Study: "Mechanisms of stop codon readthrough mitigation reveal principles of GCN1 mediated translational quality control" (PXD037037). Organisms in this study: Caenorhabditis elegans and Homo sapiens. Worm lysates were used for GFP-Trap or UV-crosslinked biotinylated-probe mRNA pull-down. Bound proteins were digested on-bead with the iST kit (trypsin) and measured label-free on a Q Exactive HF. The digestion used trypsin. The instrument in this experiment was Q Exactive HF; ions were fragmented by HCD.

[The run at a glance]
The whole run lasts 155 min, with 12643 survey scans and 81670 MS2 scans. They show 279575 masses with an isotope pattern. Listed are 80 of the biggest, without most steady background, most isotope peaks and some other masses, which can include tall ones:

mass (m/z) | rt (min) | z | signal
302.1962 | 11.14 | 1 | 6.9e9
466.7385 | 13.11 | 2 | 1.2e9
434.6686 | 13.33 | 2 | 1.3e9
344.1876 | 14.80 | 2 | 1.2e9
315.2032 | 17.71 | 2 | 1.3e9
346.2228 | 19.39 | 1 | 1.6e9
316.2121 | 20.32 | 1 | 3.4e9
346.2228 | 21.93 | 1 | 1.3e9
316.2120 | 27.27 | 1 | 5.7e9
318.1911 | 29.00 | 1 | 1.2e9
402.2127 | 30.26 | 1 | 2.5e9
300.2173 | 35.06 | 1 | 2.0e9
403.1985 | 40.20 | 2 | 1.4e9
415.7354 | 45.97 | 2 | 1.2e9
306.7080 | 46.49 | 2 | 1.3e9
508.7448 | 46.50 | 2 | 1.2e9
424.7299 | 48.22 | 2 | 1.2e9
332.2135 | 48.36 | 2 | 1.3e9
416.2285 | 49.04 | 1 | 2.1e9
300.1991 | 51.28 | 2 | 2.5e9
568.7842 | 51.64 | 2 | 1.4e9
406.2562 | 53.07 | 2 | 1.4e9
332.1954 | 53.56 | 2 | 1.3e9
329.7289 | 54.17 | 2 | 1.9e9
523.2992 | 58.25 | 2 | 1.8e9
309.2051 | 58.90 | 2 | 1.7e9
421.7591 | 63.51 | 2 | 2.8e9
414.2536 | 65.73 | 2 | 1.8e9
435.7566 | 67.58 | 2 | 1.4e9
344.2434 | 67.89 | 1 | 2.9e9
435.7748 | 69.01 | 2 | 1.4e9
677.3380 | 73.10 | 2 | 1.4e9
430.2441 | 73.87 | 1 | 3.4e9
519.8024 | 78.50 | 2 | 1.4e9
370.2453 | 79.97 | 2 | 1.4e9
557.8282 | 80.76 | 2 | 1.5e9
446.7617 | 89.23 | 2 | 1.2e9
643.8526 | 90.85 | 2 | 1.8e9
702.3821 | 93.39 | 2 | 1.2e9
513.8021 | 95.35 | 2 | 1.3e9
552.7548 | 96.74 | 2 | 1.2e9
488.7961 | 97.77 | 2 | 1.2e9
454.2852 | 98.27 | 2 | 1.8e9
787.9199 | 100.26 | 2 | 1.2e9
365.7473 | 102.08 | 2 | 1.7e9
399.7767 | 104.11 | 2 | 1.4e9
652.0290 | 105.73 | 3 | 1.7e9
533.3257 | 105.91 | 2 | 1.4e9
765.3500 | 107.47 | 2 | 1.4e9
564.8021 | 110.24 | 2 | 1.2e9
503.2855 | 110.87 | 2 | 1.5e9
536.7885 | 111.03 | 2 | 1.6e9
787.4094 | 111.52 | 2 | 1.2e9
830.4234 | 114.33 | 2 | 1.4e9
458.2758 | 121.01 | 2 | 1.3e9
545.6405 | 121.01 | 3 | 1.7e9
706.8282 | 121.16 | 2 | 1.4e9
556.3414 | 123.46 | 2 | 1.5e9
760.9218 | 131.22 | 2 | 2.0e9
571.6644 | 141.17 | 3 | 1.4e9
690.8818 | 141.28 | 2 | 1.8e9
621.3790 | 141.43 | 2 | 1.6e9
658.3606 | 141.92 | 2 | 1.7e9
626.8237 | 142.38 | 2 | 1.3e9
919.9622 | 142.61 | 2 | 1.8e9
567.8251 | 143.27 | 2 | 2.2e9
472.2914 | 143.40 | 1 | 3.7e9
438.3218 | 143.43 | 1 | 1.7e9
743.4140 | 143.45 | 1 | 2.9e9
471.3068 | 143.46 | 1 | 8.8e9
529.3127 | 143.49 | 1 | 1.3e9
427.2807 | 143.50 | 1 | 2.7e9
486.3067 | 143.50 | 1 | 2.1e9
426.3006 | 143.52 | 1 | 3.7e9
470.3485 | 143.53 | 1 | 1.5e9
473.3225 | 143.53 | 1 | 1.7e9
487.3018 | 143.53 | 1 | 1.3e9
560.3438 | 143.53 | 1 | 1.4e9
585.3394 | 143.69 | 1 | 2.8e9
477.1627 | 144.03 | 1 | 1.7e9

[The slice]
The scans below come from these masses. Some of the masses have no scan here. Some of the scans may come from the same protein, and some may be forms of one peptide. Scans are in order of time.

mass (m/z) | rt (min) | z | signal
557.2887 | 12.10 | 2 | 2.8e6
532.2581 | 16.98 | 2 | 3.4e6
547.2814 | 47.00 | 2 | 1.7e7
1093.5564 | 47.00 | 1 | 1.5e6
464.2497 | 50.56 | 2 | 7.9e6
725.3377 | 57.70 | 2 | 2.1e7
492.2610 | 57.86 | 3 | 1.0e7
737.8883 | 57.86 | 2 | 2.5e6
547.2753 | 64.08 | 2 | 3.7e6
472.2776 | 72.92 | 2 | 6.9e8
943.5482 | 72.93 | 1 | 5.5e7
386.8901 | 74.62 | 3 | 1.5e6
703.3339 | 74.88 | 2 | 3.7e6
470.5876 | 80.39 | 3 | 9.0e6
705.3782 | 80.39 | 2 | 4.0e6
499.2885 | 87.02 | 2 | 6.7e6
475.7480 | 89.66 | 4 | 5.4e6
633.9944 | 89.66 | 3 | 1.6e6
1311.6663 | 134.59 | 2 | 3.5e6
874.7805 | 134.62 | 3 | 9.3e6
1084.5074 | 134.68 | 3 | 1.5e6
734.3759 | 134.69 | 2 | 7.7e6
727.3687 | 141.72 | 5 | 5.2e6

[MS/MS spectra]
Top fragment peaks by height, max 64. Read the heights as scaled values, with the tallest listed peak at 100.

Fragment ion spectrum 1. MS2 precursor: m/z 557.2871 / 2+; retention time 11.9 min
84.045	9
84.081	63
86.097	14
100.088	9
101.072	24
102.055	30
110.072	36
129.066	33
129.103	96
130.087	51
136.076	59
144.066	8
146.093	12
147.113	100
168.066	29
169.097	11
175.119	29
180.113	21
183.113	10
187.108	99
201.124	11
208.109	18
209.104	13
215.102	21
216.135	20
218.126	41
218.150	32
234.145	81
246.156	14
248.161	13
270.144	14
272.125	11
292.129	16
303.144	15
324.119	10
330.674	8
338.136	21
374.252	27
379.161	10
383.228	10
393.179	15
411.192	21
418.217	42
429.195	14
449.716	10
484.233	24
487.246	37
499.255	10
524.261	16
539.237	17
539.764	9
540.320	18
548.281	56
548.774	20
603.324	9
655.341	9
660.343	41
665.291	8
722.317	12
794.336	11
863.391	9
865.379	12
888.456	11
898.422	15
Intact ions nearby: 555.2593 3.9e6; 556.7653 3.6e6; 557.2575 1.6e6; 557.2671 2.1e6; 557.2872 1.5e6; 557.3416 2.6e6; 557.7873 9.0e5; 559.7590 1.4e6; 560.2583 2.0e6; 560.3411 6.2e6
Peaks accounted for:
147.113  y1
129.103  y1-H2O
84.081  imm K-NH3
548.281  parent-H2O^2
130.087  y1-NH3
660.343  y7
102.055  imm E
374.252  y3
101.072  a1
484.233  b10^2
338.136  b3-NH3
548.774  parent-NH3^2
208.109  b2-H2O
722.317  b8-H2O
794.336  b9-NH3
888.456  y9
84.045  imm E-H2O
603.324  y6
330.674  y7^2
Possible identities: {"QPEVGGGDARK": "98%"}

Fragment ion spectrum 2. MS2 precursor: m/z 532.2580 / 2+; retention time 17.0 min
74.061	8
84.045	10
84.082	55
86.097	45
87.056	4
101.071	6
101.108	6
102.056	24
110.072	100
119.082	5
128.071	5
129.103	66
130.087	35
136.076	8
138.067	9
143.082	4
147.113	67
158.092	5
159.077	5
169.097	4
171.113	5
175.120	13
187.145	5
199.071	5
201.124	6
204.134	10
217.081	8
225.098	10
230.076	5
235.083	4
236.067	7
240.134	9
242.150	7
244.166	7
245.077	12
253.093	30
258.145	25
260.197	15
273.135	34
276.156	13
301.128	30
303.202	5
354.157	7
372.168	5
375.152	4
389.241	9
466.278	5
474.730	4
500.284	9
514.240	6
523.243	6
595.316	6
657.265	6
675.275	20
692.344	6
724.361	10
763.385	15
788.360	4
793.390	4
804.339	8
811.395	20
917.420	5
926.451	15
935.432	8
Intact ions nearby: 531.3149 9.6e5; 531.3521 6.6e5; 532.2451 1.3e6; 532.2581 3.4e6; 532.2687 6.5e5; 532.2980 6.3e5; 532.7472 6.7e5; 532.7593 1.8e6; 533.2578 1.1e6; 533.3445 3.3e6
Peaks accounted for:
110.072  imm H
147.113  y1
129.103  y1-H2O
84.082  imm K-NH3
86.097  imm L/I
130.087  y1-NH3
273.135  a2
301.128  b2
258.145  y2-H2O
102.056  imm E
675.275  b6
763.385  y7
926.451  y8
276.156  y2
84.045  imm E-H2O
389.241  y3
136.076  imm Y
217.081  internal-SE
354.157  b3-H2O
657.265  b6-H2O
101.108  imm K
692.344  y6
159.077  internal-AS
199.071  internal-SE-H2O
372.168  b3
375.152  internal-ASSE
788.360  b7
Possible identities: {"HYASSEIEK": "99%"}

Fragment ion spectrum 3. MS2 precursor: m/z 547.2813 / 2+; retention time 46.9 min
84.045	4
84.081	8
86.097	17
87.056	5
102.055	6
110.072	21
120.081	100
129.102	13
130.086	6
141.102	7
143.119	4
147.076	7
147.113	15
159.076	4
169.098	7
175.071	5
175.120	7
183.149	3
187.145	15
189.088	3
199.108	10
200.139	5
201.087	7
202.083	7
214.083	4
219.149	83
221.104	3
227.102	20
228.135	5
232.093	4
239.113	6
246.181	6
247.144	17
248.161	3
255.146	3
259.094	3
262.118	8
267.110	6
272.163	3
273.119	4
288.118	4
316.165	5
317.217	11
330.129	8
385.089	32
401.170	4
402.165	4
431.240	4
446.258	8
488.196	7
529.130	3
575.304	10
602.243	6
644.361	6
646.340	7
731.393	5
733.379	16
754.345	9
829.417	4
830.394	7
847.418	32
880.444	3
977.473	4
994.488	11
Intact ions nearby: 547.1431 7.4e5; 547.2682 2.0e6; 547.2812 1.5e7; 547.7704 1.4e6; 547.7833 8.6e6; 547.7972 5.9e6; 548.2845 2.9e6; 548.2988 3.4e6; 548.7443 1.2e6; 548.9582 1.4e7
Peaks accounted for:
120.081  imm F
219.149  a2
847.418  y8
247.144  b2
733.379  y7
147.113  y1
129.102  y1-H2O
317.217  y3
994.488  y9
575.304  y5
262.118  internal-FN
330.129  internal-AEE
446.258  y4
84.081  imm K-NH3
830.394  y8-NH3
201.087  internal-AE
646.340  y6
202.083  internal-NS
130.086  y1-NH3
102.055  imm E
246.181  y2
87.056  imm N
829.417  y8-H2O
273.119  internal-NSA
84.045  imm E-H2O
288.118  internal-SAE
402.165  internal-NSAE
159.076  internal-SA
401.170  internal-AEEA
259.094  internal-EE
Possible identities: {"VFNSAEEAVK": "99%"}

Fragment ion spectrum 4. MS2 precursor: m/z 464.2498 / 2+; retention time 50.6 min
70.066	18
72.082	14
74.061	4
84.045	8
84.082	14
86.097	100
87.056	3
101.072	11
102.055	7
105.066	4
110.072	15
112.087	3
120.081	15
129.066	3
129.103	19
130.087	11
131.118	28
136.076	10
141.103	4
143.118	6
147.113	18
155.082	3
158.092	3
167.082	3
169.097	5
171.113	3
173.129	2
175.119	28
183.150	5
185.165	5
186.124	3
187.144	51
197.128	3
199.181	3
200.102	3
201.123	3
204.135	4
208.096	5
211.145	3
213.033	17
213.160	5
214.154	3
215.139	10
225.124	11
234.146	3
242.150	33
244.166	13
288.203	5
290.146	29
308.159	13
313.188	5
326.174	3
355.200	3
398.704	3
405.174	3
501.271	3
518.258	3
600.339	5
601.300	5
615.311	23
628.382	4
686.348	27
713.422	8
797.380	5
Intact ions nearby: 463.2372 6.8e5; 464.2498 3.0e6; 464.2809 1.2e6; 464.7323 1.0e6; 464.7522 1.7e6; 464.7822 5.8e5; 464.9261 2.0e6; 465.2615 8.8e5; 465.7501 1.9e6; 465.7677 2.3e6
Peaks accounted for:
86.097  imm L/I
242.150  b2
290.146  y2
175.119  y1
686.348  y6
615.311  y5
70.066  imm P
308.159  y5^2
101.072  imm Q
225.124  b2-NH3
84.045  imm Q-NH3
313.188  b3
183.150  internal-PL-CO
169.097  internal-AP
797.380  y7-NH3
141.103  internal-AP-CO
398.704  y7-H2O^2
405.174  y3
158.092  y1-NH3
214.154  a2
518.258  y4
200.102  internal-QA
112.087  imm R-NH3
326.174  internal-PLD
211.145  internal-PL
Possible identities: {"LQAPLDDR": "99%"}

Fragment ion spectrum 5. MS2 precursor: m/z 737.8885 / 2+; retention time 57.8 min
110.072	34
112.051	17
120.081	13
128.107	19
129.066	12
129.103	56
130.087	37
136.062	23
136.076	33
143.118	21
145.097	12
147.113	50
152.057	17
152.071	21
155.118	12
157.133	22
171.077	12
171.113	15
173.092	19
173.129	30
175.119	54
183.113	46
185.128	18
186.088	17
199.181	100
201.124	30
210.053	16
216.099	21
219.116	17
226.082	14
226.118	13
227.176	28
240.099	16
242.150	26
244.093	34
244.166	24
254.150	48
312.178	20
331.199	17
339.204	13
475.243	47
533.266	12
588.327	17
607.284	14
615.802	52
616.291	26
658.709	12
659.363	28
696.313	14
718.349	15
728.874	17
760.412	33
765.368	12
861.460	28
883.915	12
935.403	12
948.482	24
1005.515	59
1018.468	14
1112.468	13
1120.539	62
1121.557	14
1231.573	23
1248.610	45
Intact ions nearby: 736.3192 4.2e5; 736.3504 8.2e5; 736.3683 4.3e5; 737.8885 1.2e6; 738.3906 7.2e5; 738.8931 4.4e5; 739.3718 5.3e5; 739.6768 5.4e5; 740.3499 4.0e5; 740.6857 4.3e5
Peaks accounted for:
199.181  a2
1120.539  y10
1005.515  y9
175.119  y1
615.802  y11-H2O^2
475.243  y3
1248.610  y11
244.093  internal-QD
110.072  imm H
136.076  imm Y
760.412  y6
861.460  y7
659.363  y5
227.176  b2
242.150  internal-IQ
616.291  y11-NH3^2
948.482  y8
1231.573  y11-NH3
157.133  internal-AI-CO
216.099  internal-QD-CO
312.178  y2
173.092  internal-TA
185.128  internal-AI
588.327  y4
145.097  internal-TA-CO
Possible identities: {"LIQDGSTTAIYHR": "99%"}

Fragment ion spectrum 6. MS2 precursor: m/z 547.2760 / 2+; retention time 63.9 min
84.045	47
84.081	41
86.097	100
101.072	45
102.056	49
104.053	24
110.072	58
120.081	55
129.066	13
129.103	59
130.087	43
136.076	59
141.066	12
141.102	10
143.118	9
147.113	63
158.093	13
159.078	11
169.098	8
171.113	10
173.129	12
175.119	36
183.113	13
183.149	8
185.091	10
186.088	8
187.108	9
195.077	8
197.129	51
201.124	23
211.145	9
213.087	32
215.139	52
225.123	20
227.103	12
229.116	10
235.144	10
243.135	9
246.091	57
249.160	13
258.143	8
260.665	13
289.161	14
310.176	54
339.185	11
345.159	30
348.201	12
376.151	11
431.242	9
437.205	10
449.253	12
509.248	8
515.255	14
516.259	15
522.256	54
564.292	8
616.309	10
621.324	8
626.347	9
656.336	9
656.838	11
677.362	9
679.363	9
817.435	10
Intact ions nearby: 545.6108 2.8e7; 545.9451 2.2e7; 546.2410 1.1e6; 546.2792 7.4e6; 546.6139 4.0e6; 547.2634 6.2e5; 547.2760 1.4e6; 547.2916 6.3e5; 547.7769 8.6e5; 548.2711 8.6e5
Peaks accounted for:
86.097  imm L/I
147.113  y1
136.076  imm Y
129.103  y1-H2O
310.176  y2
522.256  y4
215.139  a2
102.056  a1
84.045  imm E-H2O
130.087  y1-NH3
84.081  imm K-NH3
225.123  b2-H2O
376.151  internal-PDY
243.135  b2
621.324  y5
Possible identities: {"ELETVPDYK": "99%"}

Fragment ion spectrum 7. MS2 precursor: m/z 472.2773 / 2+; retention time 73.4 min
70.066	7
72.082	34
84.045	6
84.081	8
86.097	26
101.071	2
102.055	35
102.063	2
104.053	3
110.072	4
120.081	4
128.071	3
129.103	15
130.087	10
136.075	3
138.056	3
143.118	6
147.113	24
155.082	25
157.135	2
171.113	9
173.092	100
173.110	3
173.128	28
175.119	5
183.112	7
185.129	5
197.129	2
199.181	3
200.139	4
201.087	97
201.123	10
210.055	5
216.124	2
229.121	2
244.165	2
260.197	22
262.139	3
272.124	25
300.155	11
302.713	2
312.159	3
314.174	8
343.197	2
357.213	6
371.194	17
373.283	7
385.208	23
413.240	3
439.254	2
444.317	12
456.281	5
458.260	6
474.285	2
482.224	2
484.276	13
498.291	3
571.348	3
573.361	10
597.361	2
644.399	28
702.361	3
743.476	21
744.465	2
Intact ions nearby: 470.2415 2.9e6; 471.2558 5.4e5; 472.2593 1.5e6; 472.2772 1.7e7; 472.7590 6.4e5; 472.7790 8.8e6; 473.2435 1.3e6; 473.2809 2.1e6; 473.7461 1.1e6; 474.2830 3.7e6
Peaks accounted for:
173.092  a2
201.087  b2
102.055  imm E
72.082  imm V
644.399  y6
86.097  imm L/I
272.124  internal-AEA
147.113  y1
385.208  internal-AEAL
260.197  y2
371.194  b4
129.103  y1-H2O
444.317  y4
300.155  b3
201.123  internal-EV-CO
130.087  y1-NH3
573.361  y5
171.113  internal-VA
84.081  imm K-NH3
314.174  internal-EAL
373.283  y3
84.045  imm E-H2O
143.118  internal-VA-CO
185.129  internal-AL
343.197  a4
157.135  internal-AL-CO
482.224  b5-H2O
229.121  internal-EV
Possible identities: {"AEVAEALIK": "99%"}

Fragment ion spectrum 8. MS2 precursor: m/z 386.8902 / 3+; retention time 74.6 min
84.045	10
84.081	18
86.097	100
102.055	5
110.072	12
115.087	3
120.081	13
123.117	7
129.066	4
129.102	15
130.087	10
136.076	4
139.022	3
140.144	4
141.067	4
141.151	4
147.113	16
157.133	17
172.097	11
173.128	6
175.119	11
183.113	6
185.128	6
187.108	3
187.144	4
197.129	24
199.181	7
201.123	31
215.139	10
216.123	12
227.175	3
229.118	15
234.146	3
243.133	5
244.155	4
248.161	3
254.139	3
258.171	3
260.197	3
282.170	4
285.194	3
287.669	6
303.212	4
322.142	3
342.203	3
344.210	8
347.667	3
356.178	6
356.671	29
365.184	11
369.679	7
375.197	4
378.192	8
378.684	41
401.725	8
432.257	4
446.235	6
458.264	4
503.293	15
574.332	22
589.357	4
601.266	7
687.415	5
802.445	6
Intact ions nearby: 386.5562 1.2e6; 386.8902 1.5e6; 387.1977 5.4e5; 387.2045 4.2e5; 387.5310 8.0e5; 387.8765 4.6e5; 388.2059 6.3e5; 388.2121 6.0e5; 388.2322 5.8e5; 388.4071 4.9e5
Peaks accounted for:
86.097  imm L/I
574.332  y5
84.081  imm K-NH3
147.113  y1
129.102  y1-H2O
503.293  y4
215.139  a2
130.087  y1-NH3
84.045  imm E-H2O
344.210  y6^2
401.725  y7^2
287.669  y5^2
802.445  y7
243.133  b2
102.055  a1
687.415  y6
458.264  y8^2
432.257  y3
303.212  y2
342.203  internal-LLD
Possible identities: {"ELLDLAAERK as its M+1 isotope": "99%"}

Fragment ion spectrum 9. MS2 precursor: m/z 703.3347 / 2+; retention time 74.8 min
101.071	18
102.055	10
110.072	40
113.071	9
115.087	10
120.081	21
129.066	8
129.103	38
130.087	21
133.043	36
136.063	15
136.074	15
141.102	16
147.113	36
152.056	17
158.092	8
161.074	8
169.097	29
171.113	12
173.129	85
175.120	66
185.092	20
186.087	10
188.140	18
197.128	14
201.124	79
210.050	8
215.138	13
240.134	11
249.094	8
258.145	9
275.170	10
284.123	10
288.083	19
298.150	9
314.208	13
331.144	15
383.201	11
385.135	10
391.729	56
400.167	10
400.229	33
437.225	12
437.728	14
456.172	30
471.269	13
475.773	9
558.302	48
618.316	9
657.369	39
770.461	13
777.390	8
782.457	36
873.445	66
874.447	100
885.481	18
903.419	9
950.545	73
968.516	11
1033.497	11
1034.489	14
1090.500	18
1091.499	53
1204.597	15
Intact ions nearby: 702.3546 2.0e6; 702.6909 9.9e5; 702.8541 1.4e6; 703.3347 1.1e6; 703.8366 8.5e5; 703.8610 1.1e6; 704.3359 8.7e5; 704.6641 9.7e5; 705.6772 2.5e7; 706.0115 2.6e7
Peaks accounted for:
175.120  y1
558.302  y6
657.369  y7
400.229  y4
885.481  y9
471.269  y5
770.461  y8
383.201  y4-NH3
968.516  y10-CH4SO
158.092  y1-NH3
161.074  a2
Possible identities: {"GMGGAM[Oxidation]DLVSAPGAR": "95%", "GM[Oxidation]GGAMDLVSAPGAR": "5%"}

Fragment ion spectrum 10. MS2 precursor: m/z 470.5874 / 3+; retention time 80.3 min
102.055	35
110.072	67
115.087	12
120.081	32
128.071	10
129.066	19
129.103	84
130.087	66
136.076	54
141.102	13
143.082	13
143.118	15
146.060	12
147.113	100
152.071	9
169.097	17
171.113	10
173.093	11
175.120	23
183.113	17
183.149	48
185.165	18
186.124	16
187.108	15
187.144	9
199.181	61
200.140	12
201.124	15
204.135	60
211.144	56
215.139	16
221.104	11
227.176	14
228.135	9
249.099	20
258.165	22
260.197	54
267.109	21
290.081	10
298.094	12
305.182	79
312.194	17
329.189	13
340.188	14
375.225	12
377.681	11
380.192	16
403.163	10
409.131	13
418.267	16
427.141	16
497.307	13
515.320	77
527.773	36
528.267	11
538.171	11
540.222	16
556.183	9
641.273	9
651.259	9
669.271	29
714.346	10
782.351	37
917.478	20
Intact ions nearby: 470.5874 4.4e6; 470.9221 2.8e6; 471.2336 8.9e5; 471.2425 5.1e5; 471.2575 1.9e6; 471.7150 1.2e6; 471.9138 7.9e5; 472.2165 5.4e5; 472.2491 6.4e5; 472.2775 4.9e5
Peaks accounted for:
147.113  y1
129.103  y1-H2O
305.182  y3
515.320  y5
110.072  imm H
130.087  y1-NH3
199.181  a2
204.135  y2
211.144  internal-LP
183.149  internal-LP-CO
782.351  b6
527.773  y9^2
102.055  imm E
258.165  y5^2
267.109  internal-EH
249.099  internal-EH-H2O
917.478  y8
312.194  internal-PLT
380.192  internal-LEH
418.267  y4
540.222  internal-LEHC[Carbamidomethyl]
186.124  y2-H2O
427.141  internal-EHC[Carbamidomethyl]
215.139  internal-LT
201.124  y4-NH3^2
187.108  y2-NH3
227.176  b2
340.188  internal-ELP
497.307  y5-H2O
409.131  internal-EHC[Carbamidomethyl]-H2O
403.163  internal-C[Carbamidomethyl]EL
290.081  internal-C[Carbamidomethyl]E
556.183  internal-EHC[Carbamidomethyl]E
187.144  internal-LT-CO
Possible identities: {"ILEHC[Carbamidomethyl]ELPLTGK": "99%"}

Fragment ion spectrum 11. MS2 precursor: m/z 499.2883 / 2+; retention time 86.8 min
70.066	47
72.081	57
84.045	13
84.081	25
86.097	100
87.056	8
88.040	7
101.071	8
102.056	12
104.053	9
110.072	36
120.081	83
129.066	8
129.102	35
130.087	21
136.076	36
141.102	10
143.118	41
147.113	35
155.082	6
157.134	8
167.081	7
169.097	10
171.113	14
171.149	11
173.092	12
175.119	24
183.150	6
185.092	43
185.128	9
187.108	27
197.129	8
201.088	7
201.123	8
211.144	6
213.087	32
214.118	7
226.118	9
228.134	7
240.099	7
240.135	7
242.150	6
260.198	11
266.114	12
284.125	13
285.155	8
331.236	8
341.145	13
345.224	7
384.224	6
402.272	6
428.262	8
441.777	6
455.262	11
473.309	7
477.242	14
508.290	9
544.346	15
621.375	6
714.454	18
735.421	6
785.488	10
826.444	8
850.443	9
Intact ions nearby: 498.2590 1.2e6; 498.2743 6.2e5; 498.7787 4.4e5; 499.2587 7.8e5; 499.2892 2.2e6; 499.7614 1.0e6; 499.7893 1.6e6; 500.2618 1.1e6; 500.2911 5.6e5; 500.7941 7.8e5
Peaks accounted for:
86.097  imm L/I
70.066  imm P
185.092  a2
129.102  y1-H2O
147.113  y1
213.087  b2
84.081  imm K-NH3
130.087  y1-NH3
714.454  y8
544.346  y6
341.145  b4
284.125  b3
266.114  b3-H2O
260.198  y2
785.488  y9
226.118  internal-PAG
331.236  y3
285.155  internal-AAAA
88.040  a1
473.309  y5
214.118  internal-AAA
441.777  y10^2
242.150  internal-AGL
402.272  y4
Possible identities: {"DPAGLAAAAIK": "99%"}

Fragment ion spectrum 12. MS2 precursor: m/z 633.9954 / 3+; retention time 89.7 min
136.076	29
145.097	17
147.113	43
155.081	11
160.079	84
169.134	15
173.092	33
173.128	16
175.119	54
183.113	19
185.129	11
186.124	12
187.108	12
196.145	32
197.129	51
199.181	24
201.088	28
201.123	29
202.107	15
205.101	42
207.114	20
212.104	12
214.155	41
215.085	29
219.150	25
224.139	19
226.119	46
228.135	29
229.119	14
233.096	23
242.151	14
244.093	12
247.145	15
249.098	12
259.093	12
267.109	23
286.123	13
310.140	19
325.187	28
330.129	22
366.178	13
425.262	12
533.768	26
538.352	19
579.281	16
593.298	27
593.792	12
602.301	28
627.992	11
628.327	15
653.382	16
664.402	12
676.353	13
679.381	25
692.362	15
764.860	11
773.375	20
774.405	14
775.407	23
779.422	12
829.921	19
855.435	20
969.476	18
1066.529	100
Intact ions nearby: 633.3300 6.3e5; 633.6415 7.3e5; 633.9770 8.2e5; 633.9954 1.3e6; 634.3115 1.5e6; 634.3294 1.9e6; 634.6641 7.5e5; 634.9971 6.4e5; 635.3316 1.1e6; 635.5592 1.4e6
Peaks accounted for:
1066.529  y9
175.119  y1
214.155  a2
602.301  y10^2
593.298  y10-H2O^2
533.768  y9^2
679.381  b6-H2O
773.375  y13^2
855.435  y7
224.139  b2-H2O
538.352  y4
829.921  y14^2
969.476  y8
628.327  parent-H2O^3 iso1
242.151  b2
366.178  internal-VEH
425.262  y3
627.992  parent-H2O^3
764.860  y13-NH3^2
Possible identities: {"QLLNVEHPNSDDILHR": "99%"}

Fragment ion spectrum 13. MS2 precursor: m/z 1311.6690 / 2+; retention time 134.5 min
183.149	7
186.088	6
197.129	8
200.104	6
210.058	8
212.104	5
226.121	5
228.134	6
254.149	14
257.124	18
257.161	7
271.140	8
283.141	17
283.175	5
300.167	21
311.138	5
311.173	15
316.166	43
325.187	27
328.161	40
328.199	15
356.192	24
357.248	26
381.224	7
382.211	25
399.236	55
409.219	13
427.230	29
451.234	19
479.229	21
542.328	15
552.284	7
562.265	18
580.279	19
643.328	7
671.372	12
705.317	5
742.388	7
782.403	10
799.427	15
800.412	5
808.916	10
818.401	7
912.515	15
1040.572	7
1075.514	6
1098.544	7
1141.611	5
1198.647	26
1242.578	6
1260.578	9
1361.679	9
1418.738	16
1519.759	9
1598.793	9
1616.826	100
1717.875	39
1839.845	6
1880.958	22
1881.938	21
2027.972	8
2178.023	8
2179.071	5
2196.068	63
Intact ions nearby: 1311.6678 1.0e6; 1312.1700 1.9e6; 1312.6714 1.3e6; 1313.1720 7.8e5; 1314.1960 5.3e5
Peaks accounted for:
1616.826  y16
2196.068  y21
399.236  a6
316.166  internal-PAF
328.161  b5
1717.875  y17
427.230  b6
325.187  internal-AGVP
1198.647  y12
357.248  y3
1880.958  y18
300.167  a5
479.229  internal-PAFY
580.279  internal-PAFYT
257.124  internal-AGAG
283.141  internal-GGAP
1418.738  y14
542.328  y6
799.427  y8
912.515  y9
254.149  internal-GVP
409.219  b6-H2O
671.372  y7
782.403  y8-NH3
808.916  y16^2
1361.679  y13
1519.759  y15
1598.793  y16-H2O
271.140  b4
197.129  internal-VP
2027.972  y19
2178.023  b23-NH3
1040.572  y10
1098.544  y21^2
742.388  b9
186.088  internal-GAG
228.134  internal-AGV
200.104  b3
800.412  y16-NH3^2
226.121  internal-GAP
2179.071  y21-NH3
1141.611  y11
311.138  internal-FY
Possible identities: {"AAGAGVPAFYTPTGYGTQIQEGGAPIK": "99%"}

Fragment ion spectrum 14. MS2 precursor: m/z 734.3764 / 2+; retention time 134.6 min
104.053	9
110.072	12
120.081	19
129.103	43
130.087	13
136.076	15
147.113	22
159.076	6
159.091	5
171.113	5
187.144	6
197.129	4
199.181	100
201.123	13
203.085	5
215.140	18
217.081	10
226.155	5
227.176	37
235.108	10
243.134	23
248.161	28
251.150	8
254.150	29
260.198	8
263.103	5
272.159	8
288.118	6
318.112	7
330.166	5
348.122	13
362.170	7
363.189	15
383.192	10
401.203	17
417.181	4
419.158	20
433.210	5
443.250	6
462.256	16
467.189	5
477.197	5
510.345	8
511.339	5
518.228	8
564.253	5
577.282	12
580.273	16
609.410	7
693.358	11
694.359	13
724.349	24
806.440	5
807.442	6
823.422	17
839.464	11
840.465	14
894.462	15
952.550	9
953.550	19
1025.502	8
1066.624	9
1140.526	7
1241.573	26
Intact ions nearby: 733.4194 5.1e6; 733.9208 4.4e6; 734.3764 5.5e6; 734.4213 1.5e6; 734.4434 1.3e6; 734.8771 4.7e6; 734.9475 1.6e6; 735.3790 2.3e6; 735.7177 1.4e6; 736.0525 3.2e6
Peaks accounted for:
199.181  a2
129.103  y1-H2O
227.176  b2
248.161  y2
1241.573  y11
724.349  y6
147.113  y1
419.158  internal-TDMA
120.081  imm F
215.140  internal-IT
823.422  y7
462.256  y4
894.462  y8
363.189  y3
348.122  internal-TDM
130.087  y1-NH3
577.282  y5
217.081  internal-TD
235.108  internal-FD-CO
104.053  imm M
1025.502  y9
1140.526  y10
362.170  internal-VFD
318.112  internal-DMA
187.144  internal-IT-CO
443.250  b4
171.113  internal-AV
477.197  internal-FDVD
203.085  internal-MA
433.210  internal-AVFD
330.166  internal-ITD
263.103  internal-FD
197.129  internal-IT-H2O
417.181  internal-DMAV
Possible identities: {"IITDMAVFDVDTK": "99%"}

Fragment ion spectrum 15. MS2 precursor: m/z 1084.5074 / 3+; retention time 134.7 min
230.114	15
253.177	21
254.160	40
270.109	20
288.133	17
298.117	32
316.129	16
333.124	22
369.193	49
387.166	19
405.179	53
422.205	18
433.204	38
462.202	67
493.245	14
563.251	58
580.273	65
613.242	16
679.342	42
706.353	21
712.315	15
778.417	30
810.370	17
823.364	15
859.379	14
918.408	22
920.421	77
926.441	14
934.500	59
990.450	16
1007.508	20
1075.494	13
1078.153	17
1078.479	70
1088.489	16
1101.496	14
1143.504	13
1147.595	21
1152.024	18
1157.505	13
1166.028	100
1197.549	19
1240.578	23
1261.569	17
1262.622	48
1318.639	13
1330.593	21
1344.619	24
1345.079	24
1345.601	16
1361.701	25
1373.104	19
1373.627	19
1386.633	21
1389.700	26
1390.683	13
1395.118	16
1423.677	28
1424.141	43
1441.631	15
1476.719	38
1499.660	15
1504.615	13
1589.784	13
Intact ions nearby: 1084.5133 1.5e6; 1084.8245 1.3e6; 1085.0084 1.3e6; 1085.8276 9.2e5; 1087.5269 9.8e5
Peaks accounted for:
1078.479  parent-NH3^3
405.179  y3-NH3
1424.141  y25-NH3^2
298.117  b2-H2O
1423.677  y25-H2O^2
1389.700  y13
706.353  y6
1007.508  y9
270.109  internal-PGD
387.166  b3
1373.627  y24-NH3^2
422.205  y3
1261.569  y22^2
1078.153  parent-H2O^3
288.133  a2
316.129  b2
493.245  y4
1101.496  b9
1075.494  y19^2
Possible identities: {"EWATQLENEMTREDQPGDLTTVNVAM[Oxidation]QK as its M+1 isotope": "85%", "none of these": "15%"}

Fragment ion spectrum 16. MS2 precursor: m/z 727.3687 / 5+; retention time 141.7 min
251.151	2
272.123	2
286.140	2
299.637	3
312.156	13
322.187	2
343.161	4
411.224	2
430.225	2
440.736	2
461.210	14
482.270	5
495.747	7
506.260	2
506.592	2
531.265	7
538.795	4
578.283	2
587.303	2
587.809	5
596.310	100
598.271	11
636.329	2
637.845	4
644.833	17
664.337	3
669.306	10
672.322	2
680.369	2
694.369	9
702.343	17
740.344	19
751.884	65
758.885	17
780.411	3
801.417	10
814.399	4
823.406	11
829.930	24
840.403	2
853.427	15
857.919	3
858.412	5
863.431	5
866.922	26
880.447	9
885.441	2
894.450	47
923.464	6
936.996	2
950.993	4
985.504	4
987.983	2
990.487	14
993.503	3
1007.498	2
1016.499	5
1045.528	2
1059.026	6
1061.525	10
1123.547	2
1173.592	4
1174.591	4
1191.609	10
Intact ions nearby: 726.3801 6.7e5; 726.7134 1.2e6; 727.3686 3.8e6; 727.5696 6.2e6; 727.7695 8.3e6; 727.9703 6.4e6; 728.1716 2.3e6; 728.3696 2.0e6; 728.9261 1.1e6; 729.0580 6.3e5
Peaks accounted for:
596.310  b10^2
751.884  b13^2
894.450  b16^2
866.922  y17^2
829.930  b15^2
740.344  y8
702.343  y14^2
758.885  y15^2
644.833  b11^2
853.427  y9
990.487  y10
461.210  y5
312.156  internal-PVD
823.406  y16^2
598.271  y6
801.417  b14^2
1061.525  y11
669.306  y7
1191.609  b10
694.369  b12^2
495.747  y10^2
531.265  y11^2
923.464  y18^2
1059.026  b19^2
858.412  y17-NH3^2
863.431  b7-NH3
1016.499  y20^2
587.809  y12^2
950.993  b17^2
1174.591  b10-H2O iso1
1173.592  b10-H2O
814.399  y16-H2O^2
343.161  internal-LDN
985.504  b18-H2O^2
538.795  b9^2
299.637  y6^2
857.919  y17-H2O^2
440.736  b7^2
322.187  internal-LAH
578.283  y17^3
251.151  internal-HL
1123.547  y22^2
430.225  b11^3
587.303  b10-H2O^2
885.441  b16-H2O^2
506.592  y15^3 iso1
506.260  y15^3
272.123  internal-DVG
987.983  y19^2
1007.498  y20-H2O^2
286.140  internal-VGE
411.224  internal-VDPV
Possible identities: {"[Acetyl]-ADRREPIPVDPVDVGELSELDNLAHLAAHGGDGR": "99%"}

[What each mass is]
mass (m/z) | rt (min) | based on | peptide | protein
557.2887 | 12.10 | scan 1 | QPEVGGGDARK | hel-1
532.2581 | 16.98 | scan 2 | HYASSEIEK | unc-70
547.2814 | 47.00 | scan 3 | VFNSAEEAVK | C05C10.3
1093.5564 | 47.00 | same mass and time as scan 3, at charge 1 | VFNSAEEAVK | C05C10.3
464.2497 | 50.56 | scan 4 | LQAPLDDR | unc-70
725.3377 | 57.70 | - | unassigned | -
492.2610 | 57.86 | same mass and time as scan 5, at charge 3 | LIQDGSTTAIYHR | Y71F9B.2
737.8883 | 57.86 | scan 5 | LIQDGSTTAIYHR | Y71F9B.2
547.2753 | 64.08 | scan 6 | ELETVPDYK | rpn-5
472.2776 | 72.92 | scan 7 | AEVAEALIK | F58F12.1
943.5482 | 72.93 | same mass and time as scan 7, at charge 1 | AEVAEALIK | F58F12.1
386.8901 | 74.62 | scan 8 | ELLDLAAERK as its M+1 isotope | unc-70
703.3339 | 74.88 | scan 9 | GMGGAM[Oxidation]DLVSAPGAR (site uncertain) | C05C10.3
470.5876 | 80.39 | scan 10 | ILEHC[Carbamidomethyl]ELPLTGK | C05C10.3
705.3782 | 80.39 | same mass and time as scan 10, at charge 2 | ILEHC[Carbamidomethyl]ELPLTGK | C05C10.3
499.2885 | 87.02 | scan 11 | DPAGLAAAAIK | SRP54-type proteins GTP-binding domain-containing protein (G4RYA5)
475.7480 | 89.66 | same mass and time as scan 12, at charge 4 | QLLNVEHPNSDDILHR | unc-70
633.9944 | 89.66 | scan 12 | QLLNVEHPNSDDILHR | unc-70
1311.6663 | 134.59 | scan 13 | AAGAGVPAFYTPTGYGTQIQEGGAPIK | C05C10.3
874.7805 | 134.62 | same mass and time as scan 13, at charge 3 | AAGAGVPAFYTPTGYGTQIQEGGAPIK | C05C10.3
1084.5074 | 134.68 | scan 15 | EWATQLENEMTREDQPGDLTTVNVAM[Oxidation]QK as its M+1 isotope | unc-70
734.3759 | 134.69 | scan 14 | IITDMAVFDVDTK | C05C10.3
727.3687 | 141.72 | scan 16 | [Acetyl]-ADRREPIPVDPVDVGELSELDNLAHLAAHGGDGR | rpn-5

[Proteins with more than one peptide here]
- Scans 2, 4, 8, 12 and 15: 5 peptides of Spectrin beta chain (unc-70, E0AHA7). These scans cover residues 681-690, 973-988, 1453-1480, 1530-1537 and 2041-2049 of its 2326 residues.
- Scans 3, 9, 10, 13 and 14: 5 peptides of Probable succinyl-CoA:3-ketoacid coenzyme A transferase, mitochondrial (C05C10.3, Q09450). These scans cover residues 39-48, 144-170, 420-434, 450-461 and 467-479 of its 521 residues.
- Scans 6 and 16: 2 peptides of PCI domain-containing protein (rpn-5, Q19324). These scans cover residues 2-35 and 320-328 of its 490 residues.